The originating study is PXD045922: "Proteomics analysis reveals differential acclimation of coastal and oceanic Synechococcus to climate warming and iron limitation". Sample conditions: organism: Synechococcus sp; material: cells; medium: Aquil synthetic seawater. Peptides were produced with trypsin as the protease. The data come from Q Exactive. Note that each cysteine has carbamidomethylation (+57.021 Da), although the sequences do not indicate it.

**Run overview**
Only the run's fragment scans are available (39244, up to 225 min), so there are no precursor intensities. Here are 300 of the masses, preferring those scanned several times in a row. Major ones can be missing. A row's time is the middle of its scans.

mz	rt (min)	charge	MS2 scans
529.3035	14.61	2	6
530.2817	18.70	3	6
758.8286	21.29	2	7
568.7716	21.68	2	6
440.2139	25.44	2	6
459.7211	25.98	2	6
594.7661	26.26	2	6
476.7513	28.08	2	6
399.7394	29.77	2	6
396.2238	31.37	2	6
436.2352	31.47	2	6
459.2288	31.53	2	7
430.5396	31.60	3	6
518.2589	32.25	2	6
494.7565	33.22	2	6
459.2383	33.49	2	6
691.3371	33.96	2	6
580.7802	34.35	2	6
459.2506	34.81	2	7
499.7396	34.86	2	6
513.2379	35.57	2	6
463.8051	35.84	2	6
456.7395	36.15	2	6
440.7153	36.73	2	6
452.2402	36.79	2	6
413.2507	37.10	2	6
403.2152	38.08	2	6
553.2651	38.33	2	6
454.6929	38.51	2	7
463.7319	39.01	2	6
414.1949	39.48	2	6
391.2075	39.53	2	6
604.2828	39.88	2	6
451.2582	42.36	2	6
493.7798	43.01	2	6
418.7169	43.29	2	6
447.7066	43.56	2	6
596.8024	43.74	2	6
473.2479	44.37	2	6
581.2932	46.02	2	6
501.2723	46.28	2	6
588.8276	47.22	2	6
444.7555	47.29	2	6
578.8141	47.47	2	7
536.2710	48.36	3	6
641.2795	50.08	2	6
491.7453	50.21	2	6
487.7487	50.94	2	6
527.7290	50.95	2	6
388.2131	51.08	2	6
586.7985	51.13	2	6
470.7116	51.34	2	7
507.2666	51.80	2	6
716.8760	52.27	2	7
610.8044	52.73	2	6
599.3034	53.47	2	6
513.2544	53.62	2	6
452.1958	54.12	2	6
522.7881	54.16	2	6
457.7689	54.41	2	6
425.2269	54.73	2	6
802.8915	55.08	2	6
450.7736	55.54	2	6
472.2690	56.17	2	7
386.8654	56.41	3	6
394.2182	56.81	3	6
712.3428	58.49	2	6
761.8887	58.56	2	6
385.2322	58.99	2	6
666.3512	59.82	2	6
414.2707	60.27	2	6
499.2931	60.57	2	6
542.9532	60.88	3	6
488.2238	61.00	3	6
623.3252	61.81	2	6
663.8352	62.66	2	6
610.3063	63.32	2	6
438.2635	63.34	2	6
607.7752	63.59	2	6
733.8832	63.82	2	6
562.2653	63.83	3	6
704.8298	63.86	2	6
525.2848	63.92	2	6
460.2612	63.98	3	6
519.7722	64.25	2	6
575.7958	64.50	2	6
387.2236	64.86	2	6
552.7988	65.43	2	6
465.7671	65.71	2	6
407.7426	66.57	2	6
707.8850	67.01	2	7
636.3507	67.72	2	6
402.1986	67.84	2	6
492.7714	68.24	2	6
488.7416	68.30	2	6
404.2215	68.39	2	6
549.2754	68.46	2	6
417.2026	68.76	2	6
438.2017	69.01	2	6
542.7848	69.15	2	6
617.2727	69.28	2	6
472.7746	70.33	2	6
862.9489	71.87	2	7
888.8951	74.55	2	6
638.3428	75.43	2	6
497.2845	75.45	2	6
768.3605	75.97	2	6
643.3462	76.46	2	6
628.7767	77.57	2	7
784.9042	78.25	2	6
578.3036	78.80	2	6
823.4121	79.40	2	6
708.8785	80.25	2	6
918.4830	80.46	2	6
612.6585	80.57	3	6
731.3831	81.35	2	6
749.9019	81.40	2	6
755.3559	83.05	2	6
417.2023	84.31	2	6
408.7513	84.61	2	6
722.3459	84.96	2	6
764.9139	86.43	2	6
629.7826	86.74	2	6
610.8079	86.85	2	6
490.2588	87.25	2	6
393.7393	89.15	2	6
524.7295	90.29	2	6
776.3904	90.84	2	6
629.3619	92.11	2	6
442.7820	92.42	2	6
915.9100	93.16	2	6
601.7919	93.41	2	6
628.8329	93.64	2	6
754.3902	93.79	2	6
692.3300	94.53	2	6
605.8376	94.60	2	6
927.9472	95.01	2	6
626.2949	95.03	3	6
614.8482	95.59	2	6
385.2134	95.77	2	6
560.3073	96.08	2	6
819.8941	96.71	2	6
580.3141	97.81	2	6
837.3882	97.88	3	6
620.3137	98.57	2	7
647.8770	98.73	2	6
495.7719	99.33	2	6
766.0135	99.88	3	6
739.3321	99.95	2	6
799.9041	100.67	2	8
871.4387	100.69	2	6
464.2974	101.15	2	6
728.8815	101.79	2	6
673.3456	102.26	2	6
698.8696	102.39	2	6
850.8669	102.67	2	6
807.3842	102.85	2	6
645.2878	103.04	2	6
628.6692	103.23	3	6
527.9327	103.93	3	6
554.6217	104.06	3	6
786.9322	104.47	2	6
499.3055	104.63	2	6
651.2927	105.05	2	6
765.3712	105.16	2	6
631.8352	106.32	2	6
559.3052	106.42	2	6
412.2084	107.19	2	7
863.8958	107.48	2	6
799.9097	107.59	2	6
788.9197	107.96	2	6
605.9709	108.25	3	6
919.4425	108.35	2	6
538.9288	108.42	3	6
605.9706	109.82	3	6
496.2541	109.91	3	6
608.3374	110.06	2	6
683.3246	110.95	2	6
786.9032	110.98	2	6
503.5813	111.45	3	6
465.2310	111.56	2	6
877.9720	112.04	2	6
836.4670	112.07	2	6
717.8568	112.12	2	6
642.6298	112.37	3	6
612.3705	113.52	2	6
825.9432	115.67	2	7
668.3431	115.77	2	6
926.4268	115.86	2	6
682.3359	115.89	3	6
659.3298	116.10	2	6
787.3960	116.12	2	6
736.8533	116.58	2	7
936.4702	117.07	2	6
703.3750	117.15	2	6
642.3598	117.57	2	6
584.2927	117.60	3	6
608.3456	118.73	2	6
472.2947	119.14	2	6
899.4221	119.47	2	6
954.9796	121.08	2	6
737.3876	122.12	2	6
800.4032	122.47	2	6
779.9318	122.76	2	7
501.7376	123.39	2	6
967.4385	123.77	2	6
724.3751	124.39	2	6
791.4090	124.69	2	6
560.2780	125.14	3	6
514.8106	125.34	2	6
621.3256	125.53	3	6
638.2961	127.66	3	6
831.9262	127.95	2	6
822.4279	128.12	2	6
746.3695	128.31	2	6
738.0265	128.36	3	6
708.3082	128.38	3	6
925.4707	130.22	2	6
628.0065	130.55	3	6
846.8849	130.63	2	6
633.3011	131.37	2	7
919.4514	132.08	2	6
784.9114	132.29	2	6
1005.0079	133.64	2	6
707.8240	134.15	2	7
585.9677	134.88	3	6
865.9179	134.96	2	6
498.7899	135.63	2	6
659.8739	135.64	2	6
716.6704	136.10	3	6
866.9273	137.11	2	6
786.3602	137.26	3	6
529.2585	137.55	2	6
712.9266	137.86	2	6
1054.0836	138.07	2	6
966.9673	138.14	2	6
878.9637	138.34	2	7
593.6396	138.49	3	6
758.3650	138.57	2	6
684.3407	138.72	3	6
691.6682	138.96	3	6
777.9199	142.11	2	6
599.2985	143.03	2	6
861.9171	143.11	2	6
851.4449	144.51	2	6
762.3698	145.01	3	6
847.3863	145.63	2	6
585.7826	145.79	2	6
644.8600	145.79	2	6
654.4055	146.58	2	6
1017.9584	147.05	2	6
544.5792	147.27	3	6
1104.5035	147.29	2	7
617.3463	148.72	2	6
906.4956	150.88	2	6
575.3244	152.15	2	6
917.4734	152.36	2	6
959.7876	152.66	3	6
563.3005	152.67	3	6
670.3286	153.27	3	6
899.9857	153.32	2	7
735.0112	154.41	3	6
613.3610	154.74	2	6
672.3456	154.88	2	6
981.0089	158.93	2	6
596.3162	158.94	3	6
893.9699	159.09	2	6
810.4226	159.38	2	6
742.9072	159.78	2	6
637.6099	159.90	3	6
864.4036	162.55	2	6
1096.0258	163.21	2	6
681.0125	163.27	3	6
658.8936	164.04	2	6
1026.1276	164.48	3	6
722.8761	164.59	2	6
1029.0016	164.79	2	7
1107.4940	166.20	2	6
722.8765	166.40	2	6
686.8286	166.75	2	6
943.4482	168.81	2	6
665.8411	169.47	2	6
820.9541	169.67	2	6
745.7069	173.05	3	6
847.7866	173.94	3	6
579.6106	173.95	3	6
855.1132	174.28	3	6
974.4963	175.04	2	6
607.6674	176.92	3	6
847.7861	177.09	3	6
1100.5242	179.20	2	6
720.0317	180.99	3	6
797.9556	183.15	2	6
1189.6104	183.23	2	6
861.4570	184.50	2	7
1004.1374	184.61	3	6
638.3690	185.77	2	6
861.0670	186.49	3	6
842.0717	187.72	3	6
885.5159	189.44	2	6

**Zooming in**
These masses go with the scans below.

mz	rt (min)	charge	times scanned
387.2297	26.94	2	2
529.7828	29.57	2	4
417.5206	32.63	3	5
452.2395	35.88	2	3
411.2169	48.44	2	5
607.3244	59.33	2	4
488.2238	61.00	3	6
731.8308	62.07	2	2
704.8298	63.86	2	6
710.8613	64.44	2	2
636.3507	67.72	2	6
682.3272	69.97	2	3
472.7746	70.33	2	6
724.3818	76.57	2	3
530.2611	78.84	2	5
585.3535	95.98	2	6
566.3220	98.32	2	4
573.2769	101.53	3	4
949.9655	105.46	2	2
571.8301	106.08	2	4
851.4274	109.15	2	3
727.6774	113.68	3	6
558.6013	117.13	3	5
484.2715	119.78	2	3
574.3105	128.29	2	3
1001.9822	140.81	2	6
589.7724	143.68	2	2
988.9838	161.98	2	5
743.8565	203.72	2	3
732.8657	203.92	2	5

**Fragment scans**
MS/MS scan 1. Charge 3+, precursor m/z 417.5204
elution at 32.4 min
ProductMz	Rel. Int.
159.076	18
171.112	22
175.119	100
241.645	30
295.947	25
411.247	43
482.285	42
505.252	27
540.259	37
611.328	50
Proposed peptide: FDETM[Oxidation]EAHVR - very likely, 90%
Assigned peaks: 175.119: y1, 611.328: y5, 411.247: y3, 482.285: y4, 241.645: y4^2

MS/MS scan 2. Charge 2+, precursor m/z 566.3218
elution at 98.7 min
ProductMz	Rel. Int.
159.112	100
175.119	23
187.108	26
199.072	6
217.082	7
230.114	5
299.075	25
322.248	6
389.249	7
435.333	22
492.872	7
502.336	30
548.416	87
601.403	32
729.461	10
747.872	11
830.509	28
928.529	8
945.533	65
Proposed peptide: SVDTQVLTLR - near certain, 99%
Assigned peaks: 159.112: a2, 945.533: y8, 601.403: y5, 502.336: y4, 830.509: y7, 187.108: b2, 175.119: y1, 729.461: y6, 389.249: y3, 217.082: int DT, 199.072: int DT-18, 230.114: int TQ

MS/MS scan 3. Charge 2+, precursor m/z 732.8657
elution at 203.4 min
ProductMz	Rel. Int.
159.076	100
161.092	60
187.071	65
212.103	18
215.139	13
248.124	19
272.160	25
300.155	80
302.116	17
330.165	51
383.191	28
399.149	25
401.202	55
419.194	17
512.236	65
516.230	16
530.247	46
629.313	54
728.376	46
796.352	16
Proposed peptide: DAITEVVSTMVASAA - near certain, 99%
Assigned peaks: 159.076: a2, 300.155: b3, 187.071: b2, 512.236: b5-18, 161.092: y2, 401.202: b4, 629.313: b6, 330.165: int TEV, 728.376: b7, 530.247: b5, 383.191: b4-18, 272.160: a3, 248.124: y3, 419.194: int VSTM, 215.139: int IT

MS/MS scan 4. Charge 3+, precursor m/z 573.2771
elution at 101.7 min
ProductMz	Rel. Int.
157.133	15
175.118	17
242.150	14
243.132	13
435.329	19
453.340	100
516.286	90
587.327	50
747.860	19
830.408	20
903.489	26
Proposed peptide: LAGELM[Oxidation]DAANEAGNAVR - very likely, 90%
Assigned peaks: 516.286: y5, 587.327: y6, 830.408: y8, 175.118: y1, 157.133: a2, 242.150: b3, 243.132: int EL

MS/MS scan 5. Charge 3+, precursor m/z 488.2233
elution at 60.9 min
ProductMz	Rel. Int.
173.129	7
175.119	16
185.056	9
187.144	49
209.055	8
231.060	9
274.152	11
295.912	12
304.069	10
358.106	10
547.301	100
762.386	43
Proposed peptide: DDENINSQPFQR - very likely, 90%
Assigned peaks: 547.301: y4, 762.386: y6, 175.119: y1, 274.152: y4^2, 231.060: b2

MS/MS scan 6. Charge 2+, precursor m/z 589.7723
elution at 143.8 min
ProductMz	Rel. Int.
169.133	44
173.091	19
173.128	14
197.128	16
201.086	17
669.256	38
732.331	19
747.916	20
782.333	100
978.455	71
Proposed peptide: AEPVLGMPDLD and a sodium ion in place of a proton (+21.982 Da), position not fixed by the fragments - toss-up, 40%
Assigned peaks: 782.333: y7, 978.455: y9, 169.133: int PV-28, 669.256: y6, 173.091: a2, 201.086: b2, 197.128: int PV

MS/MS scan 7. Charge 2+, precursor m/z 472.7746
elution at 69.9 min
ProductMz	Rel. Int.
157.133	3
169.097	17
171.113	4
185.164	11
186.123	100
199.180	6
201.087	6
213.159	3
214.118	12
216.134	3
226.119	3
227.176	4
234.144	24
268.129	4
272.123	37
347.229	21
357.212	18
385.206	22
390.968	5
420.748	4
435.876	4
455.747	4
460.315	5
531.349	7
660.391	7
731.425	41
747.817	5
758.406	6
Proposed peptide: NVAEAIISK - near certain, 99%
Assigned peaks: 186.123: a2, 731.425: y7, 272.123: int AEA, 234.144: y2, 385.206: int AEAI, 347.229: y3, 357.212: y7-18^2, 214.118: b2, 531.349: y5, 660.391: y6, 199.180: int II-28, 201.087: int AE, 460.315: y4, 227.176: int II, 171.113: int VA, 268.129: b3-17, 216.134: y2-18

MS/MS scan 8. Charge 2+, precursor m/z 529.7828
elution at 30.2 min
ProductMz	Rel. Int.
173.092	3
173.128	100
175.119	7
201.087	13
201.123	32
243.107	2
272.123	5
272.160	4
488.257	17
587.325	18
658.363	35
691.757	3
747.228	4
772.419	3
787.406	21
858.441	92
Proposed peptide: TVAEAVNQAR - near certain, 99%
Assigned peaks: 173.128: a2, 858.441: y8, 658.363: y6, 201.123: b2, 787.406: y7, 587.325: y5, 488.257: y4, 201.087: int AE, 175.119: y1, 272.123: int AEA, 272.160: b3, 173.092: int AE-28, 243.107: int NQ

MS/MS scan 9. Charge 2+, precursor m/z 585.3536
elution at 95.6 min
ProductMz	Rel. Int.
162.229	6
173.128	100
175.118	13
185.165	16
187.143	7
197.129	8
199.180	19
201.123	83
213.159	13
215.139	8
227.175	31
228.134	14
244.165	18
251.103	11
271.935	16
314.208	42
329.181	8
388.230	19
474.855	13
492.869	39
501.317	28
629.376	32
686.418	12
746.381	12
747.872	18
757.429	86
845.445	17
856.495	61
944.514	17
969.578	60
Proposed peptide: TVLVQQLGGVR - near certain, 99%
Assigned peaks: 173.128: a2, 757.429: y7, 201.123: b2, 856.495: y8, 969.578: y9, 314.208: b3, 629.376: y6, 501.317: y5, 388.230: y4, 185.165: int VL-28, 228.134: int VQ, 213.159: int VL, 175.118: y1

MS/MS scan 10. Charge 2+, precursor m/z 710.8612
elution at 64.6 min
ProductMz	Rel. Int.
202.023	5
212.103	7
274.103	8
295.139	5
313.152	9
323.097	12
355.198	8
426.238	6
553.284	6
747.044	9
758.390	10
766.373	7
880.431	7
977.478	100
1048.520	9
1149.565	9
Proposed peptide: TGLTAPNGGVYTNR - very likely, 90%
Assigned peaks: 977.478: y9, 1048.520: y10, 1149.565: y11, 355.198: b4-18, 766.373: y7, 880.431: y8, 212.103: int PN, 426.238: b5-18

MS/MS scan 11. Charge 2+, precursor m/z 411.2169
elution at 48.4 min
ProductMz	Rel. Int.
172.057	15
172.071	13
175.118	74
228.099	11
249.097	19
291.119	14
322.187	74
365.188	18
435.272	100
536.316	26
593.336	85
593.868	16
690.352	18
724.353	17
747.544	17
Proposed peptide: GGNGTLFR - near certain, 99%
Assigned peaks: 435.272: y3, 593.336: y5, 175.118: y1, 322.187: y2, 536.316: y4, 690.352: y6-17, 172.071: int GN

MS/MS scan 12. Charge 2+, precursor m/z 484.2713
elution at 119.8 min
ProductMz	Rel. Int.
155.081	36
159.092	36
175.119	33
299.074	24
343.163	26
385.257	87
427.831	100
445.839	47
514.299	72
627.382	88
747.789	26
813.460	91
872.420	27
Proposed peptide: GPWLEPLR - near certain, 99%
Assigned peaks: 813.460: y6, 627.382: y5, 385.257: y3, 514.299: y4, 159.092: imm. W, 155.081: b2, 175.119: y1

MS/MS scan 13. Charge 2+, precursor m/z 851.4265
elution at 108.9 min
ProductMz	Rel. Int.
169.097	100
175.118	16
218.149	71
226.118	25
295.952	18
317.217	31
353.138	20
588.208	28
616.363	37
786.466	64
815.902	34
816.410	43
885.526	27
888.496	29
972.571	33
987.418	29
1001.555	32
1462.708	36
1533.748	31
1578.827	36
Proposed peptide: APAGSCDASVAVGELVAK - near certain, 99%
Assigned peaks: 169.097: b2, 218.149: y2, 786.466: y8, 816.410: y17^2+i, 616.363: y6, 1462.708: y15, 815.902: y17^2, 972.571: y10, 317.217: y3, 1533.748: y16, 987.418: b11, 588.208: int PAGSCD, 885.526: y9, 226.118: int PAG

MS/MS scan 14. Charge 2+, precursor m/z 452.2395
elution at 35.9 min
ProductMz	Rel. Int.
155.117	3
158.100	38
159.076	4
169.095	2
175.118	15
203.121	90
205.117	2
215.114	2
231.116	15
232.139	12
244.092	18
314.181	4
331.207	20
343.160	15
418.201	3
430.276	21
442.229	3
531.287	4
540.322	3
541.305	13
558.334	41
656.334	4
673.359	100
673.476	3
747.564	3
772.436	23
Proposed peptide: MVDQVVGR - near certain, 99%
Assigned peaks: 673.359: y6, 203.121: a2, 558.334: y5, 772.436: y7, 430.276: y4, 331.207: y3, 244.092: int DQ, 175.118: y1, 231.116: b2, 343.160: int VDQ, 541.305: y5-17, 232.139: y2, 314.181: y3-17, 656.334: y6-17, 442.229: int VDQV, 215.114: y2-17

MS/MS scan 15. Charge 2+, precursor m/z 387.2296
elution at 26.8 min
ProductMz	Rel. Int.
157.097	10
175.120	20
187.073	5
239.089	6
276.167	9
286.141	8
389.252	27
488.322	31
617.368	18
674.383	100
Proposed peptide: VGEVITR - near certain, 99%
Assigned peaks: 674.383: y6, 488.322: y4, 389.252: y3, 175.120: y1, 617.368: y5, 157.097: b2, 276.167: y2, 286.141: b3, 187.073: int GE

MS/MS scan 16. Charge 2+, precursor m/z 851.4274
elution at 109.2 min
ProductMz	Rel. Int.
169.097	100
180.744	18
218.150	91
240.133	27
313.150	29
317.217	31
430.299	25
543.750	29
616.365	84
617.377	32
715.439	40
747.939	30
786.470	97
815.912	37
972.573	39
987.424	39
Same precursor as scan 13 and at about the same time. Shared peaks include that scan's b2, b11, y2, y3, y6, y8, y10 and y17^2.
Proposed peptide: APAGSCDASVAVGELVAK - near certain, 99%
Assigned peaks: 169.097: b2, 786.470: y8, 218.150: y2, 616.365: y6, 715.439: y7, 972.573: y10, 987.424: b11, 815.912: y17^2, 317.217: y3, 313.150: int PAGS, 240.133: b3, 430.299: y4

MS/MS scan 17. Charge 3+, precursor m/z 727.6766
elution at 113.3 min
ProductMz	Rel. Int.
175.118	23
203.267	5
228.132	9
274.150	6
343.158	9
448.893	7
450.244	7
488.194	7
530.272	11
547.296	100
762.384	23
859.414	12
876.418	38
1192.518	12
Compared with scan 5, this peptide measures about 718.36 Da heavier. Shared peaks include that scan's y1, y4, y4^2 and y6.
Proposed peptide: GGLDFTKDDENINSQPFQR - very likely, 90%
Assigned peaks: 547.296: y4, 876.418: y7, 175.118: y1, 762.384: y6, 1192.518: b11, 859.414: y7-17, 530.272: y4-17, 228.132: b3, 343.158: b4, 488.194: int KDDE, 450.244: y3, 274.150: y4^2

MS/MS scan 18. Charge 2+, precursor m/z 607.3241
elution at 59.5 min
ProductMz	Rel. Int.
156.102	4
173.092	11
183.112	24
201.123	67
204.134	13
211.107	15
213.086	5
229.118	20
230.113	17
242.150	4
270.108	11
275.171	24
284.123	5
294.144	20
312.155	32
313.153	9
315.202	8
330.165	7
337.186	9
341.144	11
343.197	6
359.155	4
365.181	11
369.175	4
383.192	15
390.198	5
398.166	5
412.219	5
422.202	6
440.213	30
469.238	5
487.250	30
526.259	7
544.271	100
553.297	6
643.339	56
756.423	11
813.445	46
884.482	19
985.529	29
Proposed peptide: EVTAGLVGPDAGK - near certain, 99%
Assigned peaks: 544.271: y6, 201.123: a2, 643.339: y7, 813.445: y9, 312.155: b3-18, 440.213: b5-18, 487.250: y5, 985.529: y11, 275.171: y3, 229.118: b2, 884.482: y10, 230.113: int TAG, 383.192: b4-18, 211.107: b2-18, 204.134: y2, 341.144: int GPDA, 756.423: y8, 173.092: int TA, 270.108: int GPD, 330.165: b3, 526.259: y6-18, 553.297: b6-18, 343.197: int TAGL, 469.238: y5-18, 390.198: y4, 284.123: int PDA, 213.086: int PD, 242.150: int AGL, 369.175: int VGPD

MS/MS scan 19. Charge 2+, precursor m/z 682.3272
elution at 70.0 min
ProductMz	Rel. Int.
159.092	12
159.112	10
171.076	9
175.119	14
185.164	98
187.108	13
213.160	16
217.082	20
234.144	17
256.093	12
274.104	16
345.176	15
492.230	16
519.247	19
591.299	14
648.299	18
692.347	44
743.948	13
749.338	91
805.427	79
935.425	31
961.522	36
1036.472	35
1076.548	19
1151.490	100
Proposed peptide: VIDTWTETNER - near certain, 99%
Assigned peaks: 1151.490: y9, 185.164: a2, 749.338: y6, 1036.472: y8, 935.425: y7, 217.082: int DT, 519.247: y4, 648.299: y5, 213.160: b2, 175.119: y1, 159.092: imm. W

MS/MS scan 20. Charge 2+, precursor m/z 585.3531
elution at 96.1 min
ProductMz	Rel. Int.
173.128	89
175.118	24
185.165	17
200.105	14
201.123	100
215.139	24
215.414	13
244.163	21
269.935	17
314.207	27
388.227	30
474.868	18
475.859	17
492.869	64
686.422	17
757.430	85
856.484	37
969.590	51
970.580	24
The same precursor as scan 9. Shared peaks include scan 9's b2, b3, y1, y4, y7 and y9.
Proposed peptide: TVLVQQLGGVR - near certain, 99%
Assigned peaks: 201.123: b2, 173.128: a2, 757.430: y7, 969.590: y9, 388.227: y4, 314.207: b3, 175.118: y1

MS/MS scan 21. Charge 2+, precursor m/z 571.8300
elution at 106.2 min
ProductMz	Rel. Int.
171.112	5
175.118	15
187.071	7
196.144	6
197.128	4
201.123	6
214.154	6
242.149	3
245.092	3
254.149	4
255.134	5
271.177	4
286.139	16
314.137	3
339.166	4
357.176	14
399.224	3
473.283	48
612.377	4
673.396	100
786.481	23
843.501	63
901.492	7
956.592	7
Proposed peptide: ADLGLTVGQIR - near certain, 99%
Assigned peaks: 673.396: y6, 843.501: y8, 473.283: y4, 786.481: y7, 286.139: int DLG, 175.118: y1, 357.176: b4, 187.071: b2, 956.592: y9, 201.123: int TV, 214.154: int QI-28, 171.112: int LG, 271.177: y2-17, 339.166: b4-18, 399.224: int DLGL, 242.149: int QI

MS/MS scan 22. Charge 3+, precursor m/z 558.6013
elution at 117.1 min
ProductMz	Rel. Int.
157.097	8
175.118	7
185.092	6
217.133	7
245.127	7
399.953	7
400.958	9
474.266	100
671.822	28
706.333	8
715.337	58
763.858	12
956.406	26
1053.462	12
Proposed peptide: FPSFSQGLAQDPTTR, carrying a sodium ion in place of a proton (+21.982 Da) at an undetermined site - toss-up, 40%
Assigned peaks: 474.266: y4, 715.337: y13^2, 671.822: y12^2, 763.858: y14^2, 706.333: y13-18^2, 157.097: int PS-28, 175.118: y1, 217.133: a2, 245.127: b2, 185.092: int PS

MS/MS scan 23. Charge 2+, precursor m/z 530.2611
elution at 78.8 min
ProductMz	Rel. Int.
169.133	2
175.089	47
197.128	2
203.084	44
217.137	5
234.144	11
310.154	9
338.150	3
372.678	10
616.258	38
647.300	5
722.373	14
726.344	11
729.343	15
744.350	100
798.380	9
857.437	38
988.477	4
Proposed peptide: AMLPVYESK plus a sodium ion in place of a proton (+21.982 Da), site not determined - very likely, 90%
Assigned peaks: 744.350: y6, 175.089: a2, 203.084: b2, 857.437: y7, 234.144: y2, 726.344: y6-18, 372.678: y6^2, 647.300: y5, 988.477: y8, 197.128: int PV, 169.133: int PV-28

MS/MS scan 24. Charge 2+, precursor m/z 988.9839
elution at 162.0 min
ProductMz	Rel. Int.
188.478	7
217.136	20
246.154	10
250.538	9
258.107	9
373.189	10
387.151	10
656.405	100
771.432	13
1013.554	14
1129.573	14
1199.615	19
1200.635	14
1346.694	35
Proposed peptide: MIQEEFADLEDPVLTAR - very likely, 90%
Assigned peaks: 656.405: y6, 1346.694: y12, 217.136: a2, 1199.615: y11, 1013.554: y9, 771.432: y7, 373.189: b3, 387.151: int QEE, 246.154: y2, 258.107: int QE

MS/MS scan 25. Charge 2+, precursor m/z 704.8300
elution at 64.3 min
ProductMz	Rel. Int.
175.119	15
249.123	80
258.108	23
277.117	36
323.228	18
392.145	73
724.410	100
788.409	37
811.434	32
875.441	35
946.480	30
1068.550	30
Proposed peptide: FEDAASPLM[Oxidation]QQR - very likely, 95%
Assigned peaks: 724.410: y6-64, 249.123: a2, 392.145: b3, 788.409: y6, 277.117: b2, 875.441: y7, 946.480: y8, 1068.550: y10-64, 258.108: int DAA, 175.119: y1

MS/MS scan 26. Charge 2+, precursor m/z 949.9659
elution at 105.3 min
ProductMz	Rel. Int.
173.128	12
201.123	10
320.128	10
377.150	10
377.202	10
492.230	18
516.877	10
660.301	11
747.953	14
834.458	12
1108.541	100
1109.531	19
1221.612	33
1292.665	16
Proposed peptide: SLTGTM[Oxidation]AISESTLVDTEK - very likely, 90%
Assigned peaks: 1108.541: y10, 1221.612: y11, 492.230: y4, 1292.665: y12, 173.128: a2, 660.301: b7-18, 201.123: b2, 377.202: y3, 377.150: int GTM[Oxidation]A, 320.128: int TM[Oxidation]A

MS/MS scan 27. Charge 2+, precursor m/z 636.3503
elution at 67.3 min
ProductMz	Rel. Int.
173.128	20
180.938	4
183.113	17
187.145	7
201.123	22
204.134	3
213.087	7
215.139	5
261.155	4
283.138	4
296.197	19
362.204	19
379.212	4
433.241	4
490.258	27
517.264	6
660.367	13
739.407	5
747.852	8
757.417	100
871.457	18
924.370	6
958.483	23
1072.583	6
Proposed peptide: VTLSNPGLGATGGK - near certain, 99%
Assigned peaks: 757.417: y9, 490.258: y6, 958.483: y11, 201.123: b2, 173.128: a2, 362.204: y4, 296.197: b3-18, 871.457: y10, 183.113: b2-18, 660.367: y8, 187.145: int TL-28, 215.139: int TL, 739.407: y9-18, 379.212: y9^2, 433.241: y5, 261.155: y3, 204.134: y2

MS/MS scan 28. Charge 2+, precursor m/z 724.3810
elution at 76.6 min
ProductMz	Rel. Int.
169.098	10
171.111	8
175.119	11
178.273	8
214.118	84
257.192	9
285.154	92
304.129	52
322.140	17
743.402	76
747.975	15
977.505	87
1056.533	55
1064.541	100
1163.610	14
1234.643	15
Proposed peptide: VNAVSPTYAQEIR - very likely, 90%
Assigned peaks: 1064.541: y9, 285.154: b3, 977.505: y8, 214.118: b2, 1234.643: y11, 1163.610: y10, 175.119: y1

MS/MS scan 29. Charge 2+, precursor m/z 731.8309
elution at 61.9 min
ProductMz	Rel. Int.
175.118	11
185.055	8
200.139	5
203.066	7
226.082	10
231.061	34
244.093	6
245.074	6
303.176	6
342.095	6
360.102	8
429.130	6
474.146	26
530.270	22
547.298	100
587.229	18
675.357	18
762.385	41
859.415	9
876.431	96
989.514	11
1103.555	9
Same neutral mass as scan 5, in a different charge state. The peaks in common include that scan's b2, y1, y4 and y6.
Proposed peptide: DDENINSQPFQR - near certain, 99%
Assigned peaks: 547.298: y4, 876.431: y7, 762.385: y6, 231.061: b2, 474.146: b4, 530.270: y4-17, 587.229: b5, 675.357: y5, 989.514: y8, 175.118: y1, 226.082: int EN-18, 1103.555: y9, 360.102: b3, 203.066: a2, 342.095: b3-18, 245.074: int DE, 244.093: int EN, 303.176: y2

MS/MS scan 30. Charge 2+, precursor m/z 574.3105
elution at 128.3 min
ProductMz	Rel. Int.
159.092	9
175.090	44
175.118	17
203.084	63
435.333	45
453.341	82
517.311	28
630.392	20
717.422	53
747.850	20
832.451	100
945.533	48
Proposed peptide: MAIDSLSALAR - near certain, 99%
Assigned peaks: 832.451: y8, 203.084: b2, 717.422: y7, 945.533: y9, 175.090: a2, 517.311: y5, 630.392: y6, 175.118: y1

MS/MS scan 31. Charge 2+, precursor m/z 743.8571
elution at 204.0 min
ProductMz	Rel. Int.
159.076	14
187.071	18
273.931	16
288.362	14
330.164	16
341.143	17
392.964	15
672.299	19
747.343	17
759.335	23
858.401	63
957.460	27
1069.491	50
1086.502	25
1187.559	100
Proposed peptide: no peptide assigned

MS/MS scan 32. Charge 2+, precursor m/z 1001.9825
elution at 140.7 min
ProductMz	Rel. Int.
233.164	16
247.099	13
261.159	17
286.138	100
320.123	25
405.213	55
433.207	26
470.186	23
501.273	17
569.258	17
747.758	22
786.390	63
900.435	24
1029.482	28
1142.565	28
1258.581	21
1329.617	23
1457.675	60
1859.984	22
Proposed peptide: LGDFIEADIENPEQDVAK - very likely, 90%
Assigned peaks: 286.138: b3, 786.390: y7, 1457.675: y13, 405.213: a4, 1029.482: y9, 1142.565: y10, 433.207: b4, 320.123: int GDF, 900.435: y8, 470.186: int ENPE, 569.258: int PEQDV, 261.159: int FI, 233.164: int FI-28

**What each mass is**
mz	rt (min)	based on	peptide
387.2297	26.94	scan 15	VGEVITR
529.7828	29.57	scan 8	TVAEAVNQAR
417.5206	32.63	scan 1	FDETM[Oxidation]EAHVR
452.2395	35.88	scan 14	MVDQVVGR
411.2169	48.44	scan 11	GGNGTLFR
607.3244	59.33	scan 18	EVTAGLVGPDAGK
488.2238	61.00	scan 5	DDENINSQPFQR
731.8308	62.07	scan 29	DDENINSQPFQR
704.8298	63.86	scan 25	FEDAASPLM[Oxidation]QQR
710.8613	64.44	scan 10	TGLTAPNGGVYTNR
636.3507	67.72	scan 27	VTLSNPGLGATGGK
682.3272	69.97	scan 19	VIDTWTETNER
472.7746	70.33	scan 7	NVAEAIISK
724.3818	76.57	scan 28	VNAVSPTYAQEIR
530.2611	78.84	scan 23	AMLPVYESK with a sodium ion in place of a proton (+21.982 Da) (unlocalised)
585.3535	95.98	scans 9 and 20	TVLVQQLGGVR
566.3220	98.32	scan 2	SVDTQVLTLR
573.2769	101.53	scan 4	LAGELM[Oxidation]DAANEAGNAVR
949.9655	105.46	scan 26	SLTGTM[Oxidation]AISESTLVDTEK
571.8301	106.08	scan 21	ADLGLTVGQIR
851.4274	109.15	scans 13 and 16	APAGSCDASVAVGELVAK
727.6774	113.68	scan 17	GGLDFTKDDENINSQPFQR
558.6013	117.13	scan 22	FPSFSQGLAQDPTTR and a sodium ion in place of a proton (+21.982 Da), position not fixed by the fragments (only a guess)
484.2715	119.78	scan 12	GPWLEPLR
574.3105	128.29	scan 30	MAIDSLSALAR
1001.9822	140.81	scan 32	LGDFIEADIENPEQDVAK
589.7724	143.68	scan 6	AEPVLGMPDLD and a sodium ion in place of a proton (+21.982 Da), position not fixed by the fragments (only a guess)
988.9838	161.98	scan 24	MIQEEFADLEDPVLTAR
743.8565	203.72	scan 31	unknown
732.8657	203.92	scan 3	DAITEVVSTMVASAA